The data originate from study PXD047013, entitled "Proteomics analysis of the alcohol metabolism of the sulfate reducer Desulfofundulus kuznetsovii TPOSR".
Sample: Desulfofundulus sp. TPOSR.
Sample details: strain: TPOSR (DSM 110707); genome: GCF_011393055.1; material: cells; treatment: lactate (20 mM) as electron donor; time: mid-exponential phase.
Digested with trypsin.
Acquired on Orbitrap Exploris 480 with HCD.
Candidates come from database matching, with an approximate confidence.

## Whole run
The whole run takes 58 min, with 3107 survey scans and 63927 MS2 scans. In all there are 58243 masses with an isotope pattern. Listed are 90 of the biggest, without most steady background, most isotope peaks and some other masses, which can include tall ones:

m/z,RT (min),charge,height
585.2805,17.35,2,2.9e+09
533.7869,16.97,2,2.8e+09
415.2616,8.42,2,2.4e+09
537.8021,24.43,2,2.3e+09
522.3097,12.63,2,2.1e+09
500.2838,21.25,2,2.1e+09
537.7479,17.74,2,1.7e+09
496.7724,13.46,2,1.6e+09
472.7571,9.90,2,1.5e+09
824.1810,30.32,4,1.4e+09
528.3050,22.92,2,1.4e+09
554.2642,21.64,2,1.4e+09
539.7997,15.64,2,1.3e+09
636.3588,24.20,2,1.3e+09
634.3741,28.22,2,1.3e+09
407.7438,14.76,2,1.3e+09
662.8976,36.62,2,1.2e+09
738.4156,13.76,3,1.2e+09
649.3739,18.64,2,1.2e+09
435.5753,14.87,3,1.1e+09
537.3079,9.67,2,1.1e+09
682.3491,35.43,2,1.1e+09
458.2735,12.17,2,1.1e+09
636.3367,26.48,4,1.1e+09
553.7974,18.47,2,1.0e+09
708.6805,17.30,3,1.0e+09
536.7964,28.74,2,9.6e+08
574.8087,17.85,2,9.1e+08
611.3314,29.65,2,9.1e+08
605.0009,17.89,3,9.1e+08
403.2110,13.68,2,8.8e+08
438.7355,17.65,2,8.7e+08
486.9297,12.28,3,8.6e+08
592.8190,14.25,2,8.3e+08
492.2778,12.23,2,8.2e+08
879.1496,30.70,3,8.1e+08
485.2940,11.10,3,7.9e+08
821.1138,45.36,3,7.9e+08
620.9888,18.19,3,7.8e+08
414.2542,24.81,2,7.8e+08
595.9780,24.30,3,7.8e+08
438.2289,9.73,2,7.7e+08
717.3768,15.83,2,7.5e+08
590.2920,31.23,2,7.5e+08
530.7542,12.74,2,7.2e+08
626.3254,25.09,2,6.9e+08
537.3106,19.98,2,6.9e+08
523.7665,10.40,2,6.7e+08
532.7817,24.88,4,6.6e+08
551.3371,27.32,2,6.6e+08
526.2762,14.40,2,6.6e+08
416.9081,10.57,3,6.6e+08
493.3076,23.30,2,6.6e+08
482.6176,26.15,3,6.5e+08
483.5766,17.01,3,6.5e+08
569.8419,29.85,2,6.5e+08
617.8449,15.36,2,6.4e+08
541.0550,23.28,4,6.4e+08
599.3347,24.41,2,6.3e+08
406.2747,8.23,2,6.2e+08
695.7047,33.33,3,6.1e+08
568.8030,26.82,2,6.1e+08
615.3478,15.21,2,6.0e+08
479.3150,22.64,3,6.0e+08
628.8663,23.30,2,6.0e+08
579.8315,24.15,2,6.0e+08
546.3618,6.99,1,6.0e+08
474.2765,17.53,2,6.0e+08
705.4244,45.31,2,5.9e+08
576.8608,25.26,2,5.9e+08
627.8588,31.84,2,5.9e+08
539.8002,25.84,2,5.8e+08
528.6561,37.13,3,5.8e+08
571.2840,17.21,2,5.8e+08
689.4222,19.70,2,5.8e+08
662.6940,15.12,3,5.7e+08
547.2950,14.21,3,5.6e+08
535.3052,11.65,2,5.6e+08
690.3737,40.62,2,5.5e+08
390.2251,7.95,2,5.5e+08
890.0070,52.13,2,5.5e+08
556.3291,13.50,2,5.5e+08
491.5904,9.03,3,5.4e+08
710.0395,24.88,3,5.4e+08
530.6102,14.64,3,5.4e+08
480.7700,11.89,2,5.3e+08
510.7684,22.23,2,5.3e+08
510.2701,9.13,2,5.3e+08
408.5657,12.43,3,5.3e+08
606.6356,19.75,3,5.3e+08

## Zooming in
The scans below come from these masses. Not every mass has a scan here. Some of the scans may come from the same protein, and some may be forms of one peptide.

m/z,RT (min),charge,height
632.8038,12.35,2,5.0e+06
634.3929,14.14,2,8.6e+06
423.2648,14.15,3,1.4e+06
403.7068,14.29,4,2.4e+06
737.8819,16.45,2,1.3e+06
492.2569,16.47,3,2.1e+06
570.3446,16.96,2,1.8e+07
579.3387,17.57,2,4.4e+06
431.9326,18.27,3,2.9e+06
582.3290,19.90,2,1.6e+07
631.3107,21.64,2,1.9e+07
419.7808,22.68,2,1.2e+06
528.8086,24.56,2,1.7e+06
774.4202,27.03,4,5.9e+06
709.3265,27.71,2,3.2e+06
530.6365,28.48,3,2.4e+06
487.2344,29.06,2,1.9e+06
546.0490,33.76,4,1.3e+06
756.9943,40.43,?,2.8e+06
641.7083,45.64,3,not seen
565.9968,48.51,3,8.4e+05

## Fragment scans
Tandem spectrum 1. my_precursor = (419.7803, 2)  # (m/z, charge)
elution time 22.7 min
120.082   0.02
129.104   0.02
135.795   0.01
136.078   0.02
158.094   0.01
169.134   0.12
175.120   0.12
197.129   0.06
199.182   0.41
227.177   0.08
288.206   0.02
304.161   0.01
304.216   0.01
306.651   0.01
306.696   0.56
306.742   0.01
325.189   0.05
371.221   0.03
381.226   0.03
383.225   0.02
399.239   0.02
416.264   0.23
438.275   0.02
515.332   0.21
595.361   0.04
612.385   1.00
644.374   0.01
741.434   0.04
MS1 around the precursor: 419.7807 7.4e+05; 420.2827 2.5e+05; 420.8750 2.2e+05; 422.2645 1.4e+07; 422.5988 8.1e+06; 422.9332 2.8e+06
Suggested sequence: LIPVQIR [firm]
Annotation: 175.120 y1, 288.206 y2, 416.264 y3, 515.332 y4, 612.385 y5, 306.696 y5^2, 227.177 b2, 158.094 y1-NH3, 399.239 y3-NH3, 595.361 y5-NH3, 199.182 a2, 169.134 int PV-CO, 197.129 int PV, 325.189 int PVQ, 438.275 int IPVQ

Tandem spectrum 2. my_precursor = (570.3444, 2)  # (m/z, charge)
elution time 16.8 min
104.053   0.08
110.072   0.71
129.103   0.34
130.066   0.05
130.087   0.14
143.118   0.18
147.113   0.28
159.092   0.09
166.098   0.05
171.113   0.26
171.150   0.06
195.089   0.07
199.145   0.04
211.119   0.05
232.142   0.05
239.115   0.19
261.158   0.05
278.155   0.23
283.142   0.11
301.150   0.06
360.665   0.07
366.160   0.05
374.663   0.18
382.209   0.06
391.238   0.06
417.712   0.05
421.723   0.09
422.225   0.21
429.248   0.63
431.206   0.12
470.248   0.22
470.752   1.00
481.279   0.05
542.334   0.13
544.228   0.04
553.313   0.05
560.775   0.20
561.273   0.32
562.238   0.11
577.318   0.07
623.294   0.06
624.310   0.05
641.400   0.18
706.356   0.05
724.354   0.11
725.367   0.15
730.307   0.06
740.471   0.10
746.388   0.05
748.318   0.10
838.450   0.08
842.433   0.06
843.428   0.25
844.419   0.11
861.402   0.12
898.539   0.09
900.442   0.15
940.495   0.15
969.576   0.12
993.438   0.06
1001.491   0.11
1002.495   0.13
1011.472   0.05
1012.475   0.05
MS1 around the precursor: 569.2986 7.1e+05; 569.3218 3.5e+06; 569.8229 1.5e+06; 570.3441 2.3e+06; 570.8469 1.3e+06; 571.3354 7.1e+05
Suggested sequence: VAAGTVVIPANK [firm]
Annotation: 147.113 y1, 261.158 y2, 429.248 y4, 542.334 y5, 641.400 y6, 740.471 y7, 898.539 y9, 969.576 y10, 171.113 b2, 129.103 y1-H2O, 130.087 y1-NH3, 382.209 b5-H2O, 481.279 b6-H2O, 143.118 a2, 283.142 int PAN, 301.150 int AAGT

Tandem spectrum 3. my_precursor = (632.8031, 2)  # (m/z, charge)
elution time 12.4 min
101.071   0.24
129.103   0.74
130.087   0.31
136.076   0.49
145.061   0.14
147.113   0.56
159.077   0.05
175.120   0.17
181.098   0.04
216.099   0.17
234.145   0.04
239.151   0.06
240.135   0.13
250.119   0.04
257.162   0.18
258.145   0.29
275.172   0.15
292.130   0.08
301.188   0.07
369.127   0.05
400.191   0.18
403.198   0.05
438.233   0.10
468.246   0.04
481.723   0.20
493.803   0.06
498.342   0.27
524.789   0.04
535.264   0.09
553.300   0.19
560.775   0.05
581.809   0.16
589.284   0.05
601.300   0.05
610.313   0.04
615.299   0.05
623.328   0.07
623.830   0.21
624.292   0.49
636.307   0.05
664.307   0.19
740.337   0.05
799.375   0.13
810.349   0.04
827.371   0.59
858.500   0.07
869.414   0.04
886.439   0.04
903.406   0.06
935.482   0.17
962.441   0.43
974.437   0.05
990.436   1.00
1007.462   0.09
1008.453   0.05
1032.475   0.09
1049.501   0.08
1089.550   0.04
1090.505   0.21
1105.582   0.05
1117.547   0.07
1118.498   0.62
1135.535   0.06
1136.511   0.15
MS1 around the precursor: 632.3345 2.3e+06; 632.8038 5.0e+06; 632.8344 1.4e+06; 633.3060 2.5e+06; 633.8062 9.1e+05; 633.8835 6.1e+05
Suggested sequence: SGAYREYYQK [firm]
Annotation: 147.113 y1, 275.172 y2, 438.233 y3, 601.300 y4, 886.439 y6, 1049.501 y7, 560.775 y8^2, 589.284 y9^2, 145.061 b2, 216.099 b3, 535.264 b5, 664.307 b6, 827.371 b7, 990.436 b8, 1118.498 b9, 129.103 y1-H2O, 130.087 y1-NH3, 257.162 y2-H2O, 258.145 y2-NH3, 869.414 y6-NH3, 1032.475 y7-NH3, 810.349 b7-NH3, 799.375 a7, 962.441 a8, 1090.505 a9, 624.292 p-NH3^2, 292.130 int YQ, 101.071 Q immonium, 136.076 Y immonium

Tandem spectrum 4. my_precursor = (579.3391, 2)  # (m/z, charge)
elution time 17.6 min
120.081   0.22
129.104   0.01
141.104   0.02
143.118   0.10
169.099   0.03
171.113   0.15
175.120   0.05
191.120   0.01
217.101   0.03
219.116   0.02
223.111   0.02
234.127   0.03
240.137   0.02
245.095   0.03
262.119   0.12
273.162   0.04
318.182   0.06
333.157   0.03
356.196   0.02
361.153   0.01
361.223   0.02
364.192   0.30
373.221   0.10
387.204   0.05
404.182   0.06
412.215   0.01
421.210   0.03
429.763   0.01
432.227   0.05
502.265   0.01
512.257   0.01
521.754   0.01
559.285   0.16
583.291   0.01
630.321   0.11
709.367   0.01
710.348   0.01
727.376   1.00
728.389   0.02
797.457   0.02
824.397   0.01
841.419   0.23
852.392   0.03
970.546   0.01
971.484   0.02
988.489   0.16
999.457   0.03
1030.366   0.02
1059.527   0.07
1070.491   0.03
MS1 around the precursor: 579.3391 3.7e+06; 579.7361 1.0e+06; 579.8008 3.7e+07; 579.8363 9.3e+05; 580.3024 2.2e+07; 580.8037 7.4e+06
Suggested sequence: AVELIRDSVR [fair]
Annotation: 175.120 y1, 361.223 y3, 373.221 y6^2, 429.763 y7^2, 171.113 b2, 797.457 b7, 143.118 a2
Probably co-isolated: VAFNPAGEPTR/2 at m/z 579.80, with 318.182 b3, 432.227 b4, 502.265 y4, 559.285 y5, 630.321 y6, 727.376 y7, 841.419 y8, 988.489 y9, 1059.527 y10

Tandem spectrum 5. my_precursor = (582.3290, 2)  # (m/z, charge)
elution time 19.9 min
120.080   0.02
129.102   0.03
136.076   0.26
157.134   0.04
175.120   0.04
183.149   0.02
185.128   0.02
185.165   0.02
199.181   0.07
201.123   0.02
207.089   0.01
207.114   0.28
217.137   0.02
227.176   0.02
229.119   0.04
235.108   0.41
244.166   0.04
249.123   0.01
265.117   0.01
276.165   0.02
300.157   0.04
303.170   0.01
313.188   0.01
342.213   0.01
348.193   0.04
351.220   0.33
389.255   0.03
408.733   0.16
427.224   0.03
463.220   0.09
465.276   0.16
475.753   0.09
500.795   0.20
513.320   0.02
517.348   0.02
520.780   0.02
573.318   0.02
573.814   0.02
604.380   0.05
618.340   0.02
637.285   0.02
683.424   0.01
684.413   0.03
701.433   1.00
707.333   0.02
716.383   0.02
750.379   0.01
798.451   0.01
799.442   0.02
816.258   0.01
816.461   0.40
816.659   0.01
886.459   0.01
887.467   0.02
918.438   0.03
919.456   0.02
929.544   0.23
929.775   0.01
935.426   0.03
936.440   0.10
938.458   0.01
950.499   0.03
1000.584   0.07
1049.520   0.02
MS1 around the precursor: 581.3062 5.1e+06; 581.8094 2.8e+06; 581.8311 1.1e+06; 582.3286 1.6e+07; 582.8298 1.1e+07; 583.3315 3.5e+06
Suggested sequence: YAIDPSKITR [firm]
Annotation: 175.120 y1, 276.165 y2, 389.255 y3, 517.348 y4, 604.380 y5, 701.433 y6, 351.220 y6^2, 816.461 y7, 408.733 y7^2, 929.544 y8, 465.276 y8^2, 1000.584 y9, 500.795 y9^2, 235.108 b2, 348.193 b3, 463.220 b4, 683.424 y6-H2O, 684.413 y6-NH3, 342.213 y6-H2O^2, 798.451 y7-H2O, 207.114 a2, 573.318 p-H2O^2, 573.814 p-NH3^2, 157.134 int AI-CO, 185.128 int AI, 201.123 int ID-CO, 229.119 int ID, 300.157 int AID, 313.188 int PSK, 136.076 Y immonium

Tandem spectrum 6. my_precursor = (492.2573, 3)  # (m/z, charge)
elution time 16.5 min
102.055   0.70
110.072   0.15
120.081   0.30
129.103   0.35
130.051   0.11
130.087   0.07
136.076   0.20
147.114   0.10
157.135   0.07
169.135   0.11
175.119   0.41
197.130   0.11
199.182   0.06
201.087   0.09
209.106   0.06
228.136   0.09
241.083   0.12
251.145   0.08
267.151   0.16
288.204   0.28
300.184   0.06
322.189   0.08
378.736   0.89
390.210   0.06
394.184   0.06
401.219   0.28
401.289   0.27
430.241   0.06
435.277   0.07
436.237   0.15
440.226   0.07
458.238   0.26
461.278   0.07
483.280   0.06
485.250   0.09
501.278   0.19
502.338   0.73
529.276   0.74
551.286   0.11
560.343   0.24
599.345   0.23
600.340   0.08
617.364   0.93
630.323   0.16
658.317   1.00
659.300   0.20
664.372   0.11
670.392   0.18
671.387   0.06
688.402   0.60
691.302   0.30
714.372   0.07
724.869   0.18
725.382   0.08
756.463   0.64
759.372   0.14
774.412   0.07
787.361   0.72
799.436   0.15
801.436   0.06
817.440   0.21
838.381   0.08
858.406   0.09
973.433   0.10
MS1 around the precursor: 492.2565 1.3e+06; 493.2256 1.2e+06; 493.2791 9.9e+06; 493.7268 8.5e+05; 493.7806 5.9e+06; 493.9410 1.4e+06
Suggested sequence: ARETAEEADTLIR [firm]
Annotation: 175.119 y1, 288.204 y2, 401.289 y3, 502.338 y4, 617.364 y5, 688.402 y6, 817.440 y7, 458.238 b4, 529.276 b5, 658.317 b6, 787.361 b7, 394.184 b7^2, 858.406 b8, 973.433 b9, 600.340 y5-NH3, 300.184 y5-H2O^2, 670.392 y6-H2O, 799.436 y7-H2O, 440.226 b4-H2O, 430.241 a4, 501.278 a5, 630.323 a6, 201.087 int AE, 102.055 E immonium

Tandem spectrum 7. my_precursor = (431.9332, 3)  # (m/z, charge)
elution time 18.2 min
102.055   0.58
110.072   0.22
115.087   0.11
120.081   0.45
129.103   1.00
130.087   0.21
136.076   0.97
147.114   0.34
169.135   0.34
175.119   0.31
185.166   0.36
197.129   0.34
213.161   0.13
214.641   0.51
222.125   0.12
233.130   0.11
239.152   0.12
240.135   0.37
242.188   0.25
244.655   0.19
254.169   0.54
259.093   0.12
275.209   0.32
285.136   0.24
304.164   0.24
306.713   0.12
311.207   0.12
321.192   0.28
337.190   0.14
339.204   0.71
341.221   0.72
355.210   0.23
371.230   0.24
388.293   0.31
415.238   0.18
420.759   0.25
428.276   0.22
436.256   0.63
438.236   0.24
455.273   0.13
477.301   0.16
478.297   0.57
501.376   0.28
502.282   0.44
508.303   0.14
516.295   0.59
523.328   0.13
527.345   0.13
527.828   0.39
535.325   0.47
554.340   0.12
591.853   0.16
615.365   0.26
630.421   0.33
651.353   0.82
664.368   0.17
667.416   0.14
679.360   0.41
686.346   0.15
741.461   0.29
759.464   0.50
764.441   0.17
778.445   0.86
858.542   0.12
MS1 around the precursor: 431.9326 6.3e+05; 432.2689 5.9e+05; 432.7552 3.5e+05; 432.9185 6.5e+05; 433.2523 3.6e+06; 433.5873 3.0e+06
Suggested sequence: (-18.01)-EKVPVEEILKK [fair]
Annotation: 147.114 y1, 275.209 y2, 388.293 y3, 501.376 y4, 630.421 y5, 759.464 y6, 478.297 y8^2, 527.828 y9^2, 240.135 b2, 339.204 b3, 436.256 b4, 535.325 b5, 664.368 b6, 129.103 y1-H2O, 130.087 y1-NH3, 306.713 y5-H2O^2, 741.461 y6-H2O, 371.230 y6-H2O^2, 222.125 b2-H2O, 321.192 b3-H2O, 311.207 a3, 102.055 E immonium

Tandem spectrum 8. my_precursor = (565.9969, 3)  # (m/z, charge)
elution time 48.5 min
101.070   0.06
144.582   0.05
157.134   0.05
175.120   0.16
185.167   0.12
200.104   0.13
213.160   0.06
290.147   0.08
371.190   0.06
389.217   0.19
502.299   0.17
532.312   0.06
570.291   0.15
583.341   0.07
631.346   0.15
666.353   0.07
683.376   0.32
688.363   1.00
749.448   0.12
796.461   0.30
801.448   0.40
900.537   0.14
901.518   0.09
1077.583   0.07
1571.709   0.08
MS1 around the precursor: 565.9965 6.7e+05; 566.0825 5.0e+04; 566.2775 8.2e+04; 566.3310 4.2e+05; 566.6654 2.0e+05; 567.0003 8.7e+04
Suggested sequence: AQIQELIVLGELVDR [firm]
Annotation: 175.120 y1, 290.147 y2, 389.217 y3, 502.299 y4, 631.346 y5, 688.363 y6, 801.448 y7, 200.104 b2, 570.291 b5, 683.376 b6, 796.461 b7, 666.353 b6-NH3, 185.167 int IV-CO, 213.160 int IV, 101.070 Q immonium

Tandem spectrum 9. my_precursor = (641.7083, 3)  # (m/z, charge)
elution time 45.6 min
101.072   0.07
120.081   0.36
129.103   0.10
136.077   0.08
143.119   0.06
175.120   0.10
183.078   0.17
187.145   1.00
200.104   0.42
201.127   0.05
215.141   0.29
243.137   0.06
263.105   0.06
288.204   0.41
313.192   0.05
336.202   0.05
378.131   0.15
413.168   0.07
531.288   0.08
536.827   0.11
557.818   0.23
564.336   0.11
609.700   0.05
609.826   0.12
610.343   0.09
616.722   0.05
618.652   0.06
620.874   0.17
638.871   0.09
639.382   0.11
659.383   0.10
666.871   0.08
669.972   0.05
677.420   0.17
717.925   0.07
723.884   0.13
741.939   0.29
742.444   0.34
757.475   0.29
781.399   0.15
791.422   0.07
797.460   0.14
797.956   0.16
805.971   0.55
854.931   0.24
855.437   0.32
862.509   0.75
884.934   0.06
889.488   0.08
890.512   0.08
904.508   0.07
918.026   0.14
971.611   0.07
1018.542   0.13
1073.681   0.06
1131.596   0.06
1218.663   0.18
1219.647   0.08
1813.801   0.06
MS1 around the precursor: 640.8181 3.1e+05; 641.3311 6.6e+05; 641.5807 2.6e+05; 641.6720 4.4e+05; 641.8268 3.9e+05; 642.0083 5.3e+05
Suggested sequence: AQIQELIVLGELVDRAR [good]
Annotation: 175.120 y1, 564.336 y10^2, 620.874 y11^2, 677.420 y12^2, 741.939 y13^2, 805.971 y14^2, 862.509 y15^2, 200.104 b2, 313.192 b3, 797.460 y14-NH3^2, 918.026 y16-NH3^2, 183.078 b2-NH3, 101.072 Q immonium, 742.444 y13^2 13C, 797.956 y14-NH3^2 13C

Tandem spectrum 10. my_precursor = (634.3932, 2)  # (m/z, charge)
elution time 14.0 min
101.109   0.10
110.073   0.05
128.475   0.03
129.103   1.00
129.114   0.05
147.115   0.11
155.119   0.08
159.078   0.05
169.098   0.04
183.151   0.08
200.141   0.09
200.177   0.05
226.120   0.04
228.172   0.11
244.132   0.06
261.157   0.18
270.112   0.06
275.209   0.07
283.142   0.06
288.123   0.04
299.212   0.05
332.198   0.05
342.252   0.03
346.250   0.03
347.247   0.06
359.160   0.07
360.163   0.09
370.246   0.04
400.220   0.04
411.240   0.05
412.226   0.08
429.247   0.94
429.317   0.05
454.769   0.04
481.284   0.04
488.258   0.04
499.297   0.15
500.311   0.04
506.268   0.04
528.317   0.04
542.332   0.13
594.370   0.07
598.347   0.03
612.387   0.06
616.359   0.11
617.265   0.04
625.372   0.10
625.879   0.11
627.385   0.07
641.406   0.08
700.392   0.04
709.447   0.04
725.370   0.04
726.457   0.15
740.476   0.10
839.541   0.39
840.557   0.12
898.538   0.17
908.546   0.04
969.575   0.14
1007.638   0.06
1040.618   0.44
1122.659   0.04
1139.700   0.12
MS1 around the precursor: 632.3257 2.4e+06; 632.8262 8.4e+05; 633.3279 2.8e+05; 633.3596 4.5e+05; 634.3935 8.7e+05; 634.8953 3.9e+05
Compared with scan 2, this peptide measures about 128.10 Da heavier. The peaks in common include that scan's y1, y2, y4, y5, y6, y7, y9 and y10. Moved by the same mass: scan 2's b2 to 299.212 (b3 here).
Suggested sequence: KVAAGTVVIPANK [firm]
Annotation: 147.115 y1, 261.157 y2, 332.198 y3, 429.247 y4, 542.332 y5, 641.406 y6, 740.476 y7, 898.538 y9, 969.575 y10, 1040.618 y11, 1139.700 y12, 228.172 b2, 299.212 b3, 370.246 b4, 528.317 b6, 627.385 b7, 726.457 b8, 839.541 b9, 1007.638 b11, 129.103 y1-H2O, 244.132 y2-NH3, 411.240 y4-H2O, 412.226 y4-NH3, 1122.659 y12-NH3, 101.109 a1, 200.177 a2, 342.252 a4, 625.879 p-NH3^2, 159.078 int GT, 169.098 int PA, 283.142 int PAN

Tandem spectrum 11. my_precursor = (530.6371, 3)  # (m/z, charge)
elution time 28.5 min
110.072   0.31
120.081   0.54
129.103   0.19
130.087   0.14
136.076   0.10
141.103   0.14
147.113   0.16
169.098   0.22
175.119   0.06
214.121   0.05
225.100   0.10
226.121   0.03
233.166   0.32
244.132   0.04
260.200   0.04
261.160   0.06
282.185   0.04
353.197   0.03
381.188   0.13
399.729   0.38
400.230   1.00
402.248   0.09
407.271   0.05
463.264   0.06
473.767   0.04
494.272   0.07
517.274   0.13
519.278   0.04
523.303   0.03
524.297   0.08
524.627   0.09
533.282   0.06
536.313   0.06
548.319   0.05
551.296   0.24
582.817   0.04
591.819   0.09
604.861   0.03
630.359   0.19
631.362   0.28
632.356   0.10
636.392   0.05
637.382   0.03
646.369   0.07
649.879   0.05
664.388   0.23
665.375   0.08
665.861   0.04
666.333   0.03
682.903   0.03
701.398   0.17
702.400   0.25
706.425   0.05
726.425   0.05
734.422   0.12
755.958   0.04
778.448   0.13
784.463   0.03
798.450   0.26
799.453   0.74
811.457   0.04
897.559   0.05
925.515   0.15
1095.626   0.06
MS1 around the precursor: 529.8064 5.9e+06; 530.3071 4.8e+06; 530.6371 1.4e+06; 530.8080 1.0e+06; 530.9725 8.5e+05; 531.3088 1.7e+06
Suggested sequence: HSGVIGLFNKEFIK picked at isotope +1 [firm]
Annotation: 147.113 y1, 260.200 y2, 407.271 y3, 536.313 y4, 778.448 y6, 925.515 y7, 463.264 y7^2, 1095.626 y9, 548.319 y9^2, 604.861 y10^2, 682.903 y12^2, 726.425 y13^2, 225.100 b2, 381.188 b4, 494.272 b5, 551.296 b6, 664.388 b7, 811.457 b8, 591.819 b11^2, 129.103 y1-H2O, 130.087 y1-NH3, 519.278 y4-NH3, 533.282 b6-H2O, 646.369 b7-H2O, 582.817 b11-H2O^2, 353.197 a4, 523.303 a6, 524.297 p-H2O^3, 524.627 p-NH3^3, 226.121 int SGV-H2O, 244.132 int SGV, 110.072 H immonium, 120.081 F immonium

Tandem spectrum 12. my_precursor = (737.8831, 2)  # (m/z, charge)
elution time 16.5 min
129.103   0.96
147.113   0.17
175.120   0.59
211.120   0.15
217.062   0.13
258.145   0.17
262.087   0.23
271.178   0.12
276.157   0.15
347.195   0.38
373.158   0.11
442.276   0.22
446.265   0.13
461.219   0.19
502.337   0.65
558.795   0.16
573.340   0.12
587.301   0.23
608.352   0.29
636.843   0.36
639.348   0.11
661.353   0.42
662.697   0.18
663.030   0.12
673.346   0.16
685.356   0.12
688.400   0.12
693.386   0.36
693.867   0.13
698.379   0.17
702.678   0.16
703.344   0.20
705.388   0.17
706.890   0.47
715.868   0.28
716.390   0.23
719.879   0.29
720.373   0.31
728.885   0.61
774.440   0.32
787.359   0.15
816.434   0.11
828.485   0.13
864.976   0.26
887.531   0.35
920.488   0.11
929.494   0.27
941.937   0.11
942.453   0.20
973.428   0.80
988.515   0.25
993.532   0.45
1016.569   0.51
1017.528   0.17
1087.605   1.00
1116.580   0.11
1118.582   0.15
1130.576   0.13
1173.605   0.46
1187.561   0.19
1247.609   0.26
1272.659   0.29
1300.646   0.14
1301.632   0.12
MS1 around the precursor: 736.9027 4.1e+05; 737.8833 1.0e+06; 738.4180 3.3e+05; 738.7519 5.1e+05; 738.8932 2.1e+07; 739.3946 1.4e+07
Same neutral mass as scan 6, at another charge and at about the same time. The peaks in common include scan 6's b7, b9, y1, y4 and y6.
Suggested sequence: ARETAEEADTLIR [firm]
Annotation: 175.120 y1, 502.337 y4, 688.400 y6, 1017.528 y9, 1118.582 y10, 1247.609 y11, 787.359 b7, 973.428 b9, 1187.561 b11, 1300.646 b12, 271.178 y2-NH3, 211.120 b2-NH3

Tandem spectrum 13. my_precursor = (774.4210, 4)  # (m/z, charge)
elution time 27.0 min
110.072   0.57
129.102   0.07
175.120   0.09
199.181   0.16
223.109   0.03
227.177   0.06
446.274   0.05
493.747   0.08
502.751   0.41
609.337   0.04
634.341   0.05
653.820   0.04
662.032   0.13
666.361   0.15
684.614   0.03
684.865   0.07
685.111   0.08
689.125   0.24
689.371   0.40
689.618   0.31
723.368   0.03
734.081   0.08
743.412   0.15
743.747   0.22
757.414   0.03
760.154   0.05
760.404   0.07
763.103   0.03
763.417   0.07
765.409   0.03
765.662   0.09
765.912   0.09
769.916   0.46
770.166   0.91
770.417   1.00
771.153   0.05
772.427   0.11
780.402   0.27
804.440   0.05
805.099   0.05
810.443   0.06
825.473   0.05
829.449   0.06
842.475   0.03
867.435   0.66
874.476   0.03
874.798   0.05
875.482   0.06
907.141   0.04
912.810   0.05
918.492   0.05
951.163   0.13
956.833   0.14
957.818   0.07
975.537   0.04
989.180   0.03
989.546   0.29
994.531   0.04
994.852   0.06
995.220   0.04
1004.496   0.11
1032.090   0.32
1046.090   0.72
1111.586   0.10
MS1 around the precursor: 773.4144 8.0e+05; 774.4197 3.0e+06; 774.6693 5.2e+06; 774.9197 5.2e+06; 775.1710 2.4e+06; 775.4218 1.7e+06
Suggested sequence: IIDGSSIRPGDRLVGLPSSGLHSNGYSLAR [firm]
Annotation: 175.120 y1, 446.274 y4, 609.337 y5, 666.361 y6, 780.402 y7, 867.435 y8, 1004.496 y9, 502.751 y9^2, 723.368 y14^2, 662.032 y19^3, 918.492 y27^3, 956.833 y28^3, 994.531 y29^3, 227.177 b2, 842.475 b8, 1111.586 b11, 634.341 b12^2, 825.473 b16^2, 989.546 b20^2, 1046.090 b21^2, 743.412 b22^3, 772.427 b23^3, 810.443 b24^3, 829.449 b25^3, 912.810 b27^3, 493.747 y9-H2O^2, 199.181 a2, 769.916 p-H2O^4, 770.166 p-NH3^4, 110.072 H immonium, 743.747 b22^3 13C, 770.417 p-NH3^4 13C

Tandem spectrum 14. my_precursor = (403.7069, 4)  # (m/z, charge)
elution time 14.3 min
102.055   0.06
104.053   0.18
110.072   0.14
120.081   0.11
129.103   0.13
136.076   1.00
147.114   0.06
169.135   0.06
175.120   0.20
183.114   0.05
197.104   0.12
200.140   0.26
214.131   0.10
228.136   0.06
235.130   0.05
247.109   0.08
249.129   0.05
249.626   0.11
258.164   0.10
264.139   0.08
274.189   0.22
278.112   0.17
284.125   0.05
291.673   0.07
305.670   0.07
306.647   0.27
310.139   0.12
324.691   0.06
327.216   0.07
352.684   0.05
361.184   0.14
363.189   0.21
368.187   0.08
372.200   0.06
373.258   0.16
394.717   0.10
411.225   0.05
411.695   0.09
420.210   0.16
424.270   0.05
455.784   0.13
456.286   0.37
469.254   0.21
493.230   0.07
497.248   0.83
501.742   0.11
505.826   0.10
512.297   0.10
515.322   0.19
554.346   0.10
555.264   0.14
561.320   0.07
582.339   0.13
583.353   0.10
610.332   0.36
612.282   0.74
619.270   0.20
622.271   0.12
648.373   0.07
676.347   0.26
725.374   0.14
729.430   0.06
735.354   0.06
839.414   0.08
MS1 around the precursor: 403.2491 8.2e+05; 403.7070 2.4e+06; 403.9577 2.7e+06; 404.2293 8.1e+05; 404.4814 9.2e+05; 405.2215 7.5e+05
Suggested sequence: GK(+42.01)PGEVYNIGGHGER [good] or (+42.01)-GKPGEVYNIGGHGER [speculative]
Annotation (best match): 175.120 y1, 361.184 y3, 249.626 y4^2, 555.264 y5, 612.282 y6, 306.647 y6^2, 725.374 y7, 363.189 y7^2, 839.414 y8, 420.210 y8^2, 501.742 y9^2, 228.136 b2, 411.695 y8-NH3^2, 493.230 y9-NH3^2, 200.140 a2, 284.125 int PGE, 102.055 E immonium, 110.072 H immonium, 136.076 Y immonium

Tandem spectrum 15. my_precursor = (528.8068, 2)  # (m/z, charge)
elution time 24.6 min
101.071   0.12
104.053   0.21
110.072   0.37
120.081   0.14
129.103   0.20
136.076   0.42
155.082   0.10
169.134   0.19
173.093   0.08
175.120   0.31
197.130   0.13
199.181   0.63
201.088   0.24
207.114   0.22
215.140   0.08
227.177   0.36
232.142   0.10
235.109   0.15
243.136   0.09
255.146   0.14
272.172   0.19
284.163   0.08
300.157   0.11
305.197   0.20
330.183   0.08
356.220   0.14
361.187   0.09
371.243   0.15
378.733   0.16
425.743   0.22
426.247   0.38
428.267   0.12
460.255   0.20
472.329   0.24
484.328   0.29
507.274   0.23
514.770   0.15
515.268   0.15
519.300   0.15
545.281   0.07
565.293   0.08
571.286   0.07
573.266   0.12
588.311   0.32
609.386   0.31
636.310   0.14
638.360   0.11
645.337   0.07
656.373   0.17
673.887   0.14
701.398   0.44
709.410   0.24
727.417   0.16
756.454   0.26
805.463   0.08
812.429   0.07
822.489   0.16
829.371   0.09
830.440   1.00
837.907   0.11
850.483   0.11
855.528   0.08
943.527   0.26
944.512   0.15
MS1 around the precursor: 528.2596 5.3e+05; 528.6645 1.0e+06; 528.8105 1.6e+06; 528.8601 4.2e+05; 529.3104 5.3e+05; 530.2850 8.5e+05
Suggested sequence: ILELQVEGR [firm]
Annotation: 175.120 y1, 232.142 y2, 361.187 y3, 460.255 y4, 588.311 y5, 701.398 y6, 830.440 y7, 943.527 y8, 227.177 b2, 356.220 b3, 571.286 y5-NH3, 812.429 y7-H2O, 199.181 a2, 101.071 Q immonium
Probably co-isolated: EAVFHAILR/2 at m/z 528.31, with 201.088 b2, 300.157 b3, 472.329 y4, 609.386 y5, 756.454 y6, 855.528 y7

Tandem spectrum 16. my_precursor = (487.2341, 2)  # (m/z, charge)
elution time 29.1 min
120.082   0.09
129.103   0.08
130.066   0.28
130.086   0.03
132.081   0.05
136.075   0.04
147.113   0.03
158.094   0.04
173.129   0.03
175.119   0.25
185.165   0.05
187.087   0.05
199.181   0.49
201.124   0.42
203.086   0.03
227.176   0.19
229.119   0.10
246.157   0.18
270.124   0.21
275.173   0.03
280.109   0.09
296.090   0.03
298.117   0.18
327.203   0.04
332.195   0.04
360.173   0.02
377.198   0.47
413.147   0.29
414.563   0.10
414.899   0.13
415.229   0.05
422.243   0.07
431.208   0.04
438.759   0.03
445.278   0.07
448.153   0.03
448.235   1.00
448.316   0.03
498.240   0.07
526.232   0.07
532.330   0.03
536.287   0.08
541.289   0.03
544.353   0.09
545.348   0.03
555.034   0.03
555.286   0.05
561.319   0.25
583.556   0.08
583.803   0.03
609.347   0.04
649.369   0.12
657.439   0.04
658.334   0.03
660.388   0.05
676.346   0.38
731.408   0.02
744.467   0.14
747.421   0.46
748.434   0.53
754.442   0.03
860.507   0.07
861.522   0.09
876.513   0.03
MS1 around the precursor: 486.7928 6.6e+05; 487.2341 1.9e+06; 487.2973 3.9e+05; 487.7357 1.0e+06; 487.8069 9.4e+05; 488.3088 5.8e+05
Suggested sequence: (-18.01)-EWDLAMAR [fair]
Annotation: 175.119 y1, 246.157 y2, 377.198 y3, 448.235 y4, 561.319 y5, 676.346 y6, 298.117 b2, 413.147 b3, 526.232 b4, 158.094 y1-NH3, 360.173 y3-NH3, 431.208 y4-NH3, 658.334 y6-H2O, 280.109 b2-H2O, 270.124 a2, 498.240 a4, 201.124 int DL-CO, 203.086 int AM, 229.119 int DL

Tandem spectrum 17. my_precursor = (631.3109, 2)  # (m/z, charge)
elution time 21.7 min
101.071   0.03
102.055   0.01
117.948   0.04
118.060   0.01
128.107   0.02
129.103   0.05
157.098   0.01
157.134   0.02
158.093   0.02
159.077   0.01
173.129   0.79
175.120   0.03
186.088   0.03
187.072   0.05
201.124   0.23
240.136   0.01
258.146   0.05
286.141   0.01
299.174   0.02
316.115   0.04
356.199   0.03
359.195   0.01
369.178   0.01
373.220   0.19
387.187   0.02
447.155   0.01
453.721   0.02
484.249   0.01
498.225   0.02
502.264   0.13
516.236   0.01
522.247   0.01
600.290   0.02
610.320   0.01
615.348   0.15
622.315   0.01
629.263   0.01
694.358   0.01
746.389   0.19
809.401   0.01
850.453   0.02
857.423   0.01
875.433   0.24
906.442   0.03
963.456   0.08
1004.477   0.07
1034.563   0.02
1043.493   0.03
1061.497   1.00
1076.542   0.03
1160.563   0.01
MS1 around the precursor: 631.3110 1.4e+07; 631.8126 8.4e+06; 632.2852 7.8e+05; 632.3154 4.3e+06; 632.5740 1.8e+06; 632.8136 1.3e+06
Suggested sequence: TVGEEMLEPTR [firm]
Annotation: 175.120 y1, 373.220 y3, 502.264 y4, 615.348 y5, 746.389 y6, 875.433 y7, 1004.477 y8, 1061.497 y9, 1160.563 y10, 201.124 b2, 258.146 b3, 387.187 b4, 516.236 b5, 158.093 y1-NH3, 484.249 y4-H2O, 299.174 y5-H2O^2, 857.423 y7-H2O, 1043.493 y9-H2O, 522.247 y9-H2O^2, 240.136 b3-H2O, 369.178 b4-H2O, 498.225 b5-H2O, 629.263 b6-H2O, 173.129 a2, 359.195 a4, 129.103 int VG-CO, 157.098 int VG, 159.077 int GE-CO, 187.072 int GE, 286.141 int VGE, 316.115 int GEE, 447.155 int GEEM, 102.055 E immonium

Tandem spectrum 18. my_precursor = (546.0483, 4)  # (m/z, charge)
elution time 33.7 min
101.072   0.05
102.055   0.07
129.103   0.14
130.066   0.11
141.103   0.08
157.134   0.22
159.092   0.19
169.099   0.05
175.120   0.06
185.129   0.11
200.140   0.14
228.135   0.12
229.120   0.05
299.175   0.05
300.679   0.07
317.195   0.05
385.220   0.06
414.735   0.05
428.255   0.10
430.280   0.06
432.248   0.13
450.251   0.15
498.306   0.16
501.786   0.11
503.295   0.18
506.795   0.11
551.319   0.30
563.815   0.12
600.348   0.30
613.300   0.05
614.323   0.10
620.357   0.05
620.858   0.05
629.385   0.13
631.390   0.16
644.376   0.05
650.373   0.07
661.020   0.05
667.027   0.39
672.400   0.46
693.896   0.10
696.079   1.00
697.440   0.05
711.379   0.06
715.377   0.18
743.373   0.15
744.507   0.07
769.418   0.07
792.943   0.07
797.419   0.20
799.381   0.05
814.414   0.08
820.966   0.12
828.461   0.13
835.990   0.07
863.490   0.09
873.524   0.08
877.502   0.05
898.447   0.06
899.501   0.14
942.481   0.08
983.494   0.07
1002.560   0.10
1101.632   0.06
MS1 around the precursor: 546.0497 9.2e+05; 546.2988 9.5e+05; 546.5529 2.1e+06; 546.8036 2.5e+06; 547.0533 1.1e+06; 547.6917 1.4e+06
Suggested sequence: KALDWEAQINLAIDPEKAR [firm]
Annotation: 175.120 y1, 503.295 y4, 600.348 y5, 300.679 y5^2, 715.377 y6, 828.461 y7, 414.735 y7^2, 899.501 y8, 450.251 y8^2, 506.795 y9^2, 563.815 y10^2, 620.357 y11^2, 200.140 b2, 428.255 b4, 614.323 b5, 743.373 b6, 814.414 b7, 942.481 b8, 299.175 int NLA, 101.072 Q immonium, 102.055 E immonium, 159.092 W immonium, 620.858 y11^2 13C

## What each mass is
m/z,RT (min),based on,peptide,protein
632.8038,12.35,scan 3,SGAYREYYQK,"dTDP-glucose 4,6-dehydratase (A0A1M6EVK8)"
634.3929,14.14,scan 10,KVAAGTVVIPANK,thiC
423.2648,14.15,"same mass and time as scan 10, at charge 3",KVAAGTVVIPANK,thiC
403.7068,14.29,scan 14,GK(+42.01)PGEVYNIGGHGER (site uncertain),"dTDP-glucose 4,6-dehydratase (A0A1M6EVK8)"
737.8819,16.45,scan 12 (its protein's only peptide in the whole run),ARETAEEADTLIR,HEPN domain-containing protein (A0A1M6JSH6) (rests on one peptide)
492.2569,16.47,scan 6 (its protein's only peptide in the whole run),ARETAEEADTLIR,HEPN domain-containing protein (A0A1M6JSH6) (rests on one peptide)
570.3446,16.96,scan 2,VAAGTVVIPANK,thiC
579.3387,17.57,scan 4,AVELIRDSVR (uncertain),"purM, if the peptide is right"
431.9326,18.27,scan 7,(-18.01)-EKVPVEEILKK (uncertain),"thiC, if the peptide is right"
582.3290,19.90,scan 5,YAIDPSKITR,"dTDP-glucose 4,6-dehydratase (A0A1M6EVK8)"
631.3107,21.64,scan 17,TVGEEMLEPTR,purM
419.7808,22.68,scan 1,LIPVQIR,Type II secretion system F family protein (A0A6N7IPZ6)
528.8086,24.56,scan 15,ILELQVEGR,Type II secretion system F family protein (A0A6N7IPZ6)
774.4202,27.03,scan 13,IIDGSSIRPGDRLVGLPSSGLHSNGYSLAR,purM
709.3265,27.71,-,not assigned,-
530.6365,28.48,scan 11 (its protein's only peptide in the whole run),HSGVIGLFNKEFIK picked at isotope +1,HEPN domain-containing protein (A0A1M6JSH6) (rests on one peptide)
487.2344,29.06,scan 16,(-18.01)-EWDLAMAR (uncertain),"thiC, if the peptide is right"
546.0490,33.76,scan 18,KALDWEAQINLAIDPEKAR,thiC
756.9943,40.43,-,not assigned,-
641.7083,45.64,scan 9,AQIQELIVLGELVDRAR,thiC
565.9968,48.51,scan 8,AQIQELIVLGELVDR,thiC

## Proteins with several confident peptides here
- Scans 1 and 15: 2 peptides of Type II secretion system F family protein (GFC01_07590, A0A6N7IPZ6, Desulfofundulus thermobenzoicus). These scans cover residues 37-43 and 90-98 of its 406 residues.
- Scans 2, 8, 9, 10 and 18: 5 peptides of Phosphomethylpyrimidine synthase (thiC, A0A1M6JLY2, Desulfofundulus thermosubterraneus). These scans cover residues 33-45, 240-256 and 377-395 of its 433 residues. Scans 7 and 16 may belong here too.
- Scans 3, 5 and 14: 3 peptides of dTDP-glucose 4,6-dehydratase (SAMN02745219_01296, A0A1M6EVK8, Desulfofundulus thermosubterraneus). These scans cover residues 246-260, 293-302 and 335-344 of its 351 residues.
- Scans 6, 11 and 12: 2 peptides of HEPN domain-containing protein (SAMN02745219_02689, A0A1M6JSH6, Desulfofundulus thermosubterraneus). These scans cover residues 17-29 and 62-75 of its 131 residues.
- Scans 13 and 17: 2 peptides of Phosphoribosylformylglycinamidine cyclo-ligase (purM, A0A1M6IVA6, Desulfofundulus thermosubterraneus). These scans cover residues 172-201 and 222-232 of its 348 residues. Scan 4 may belong here too.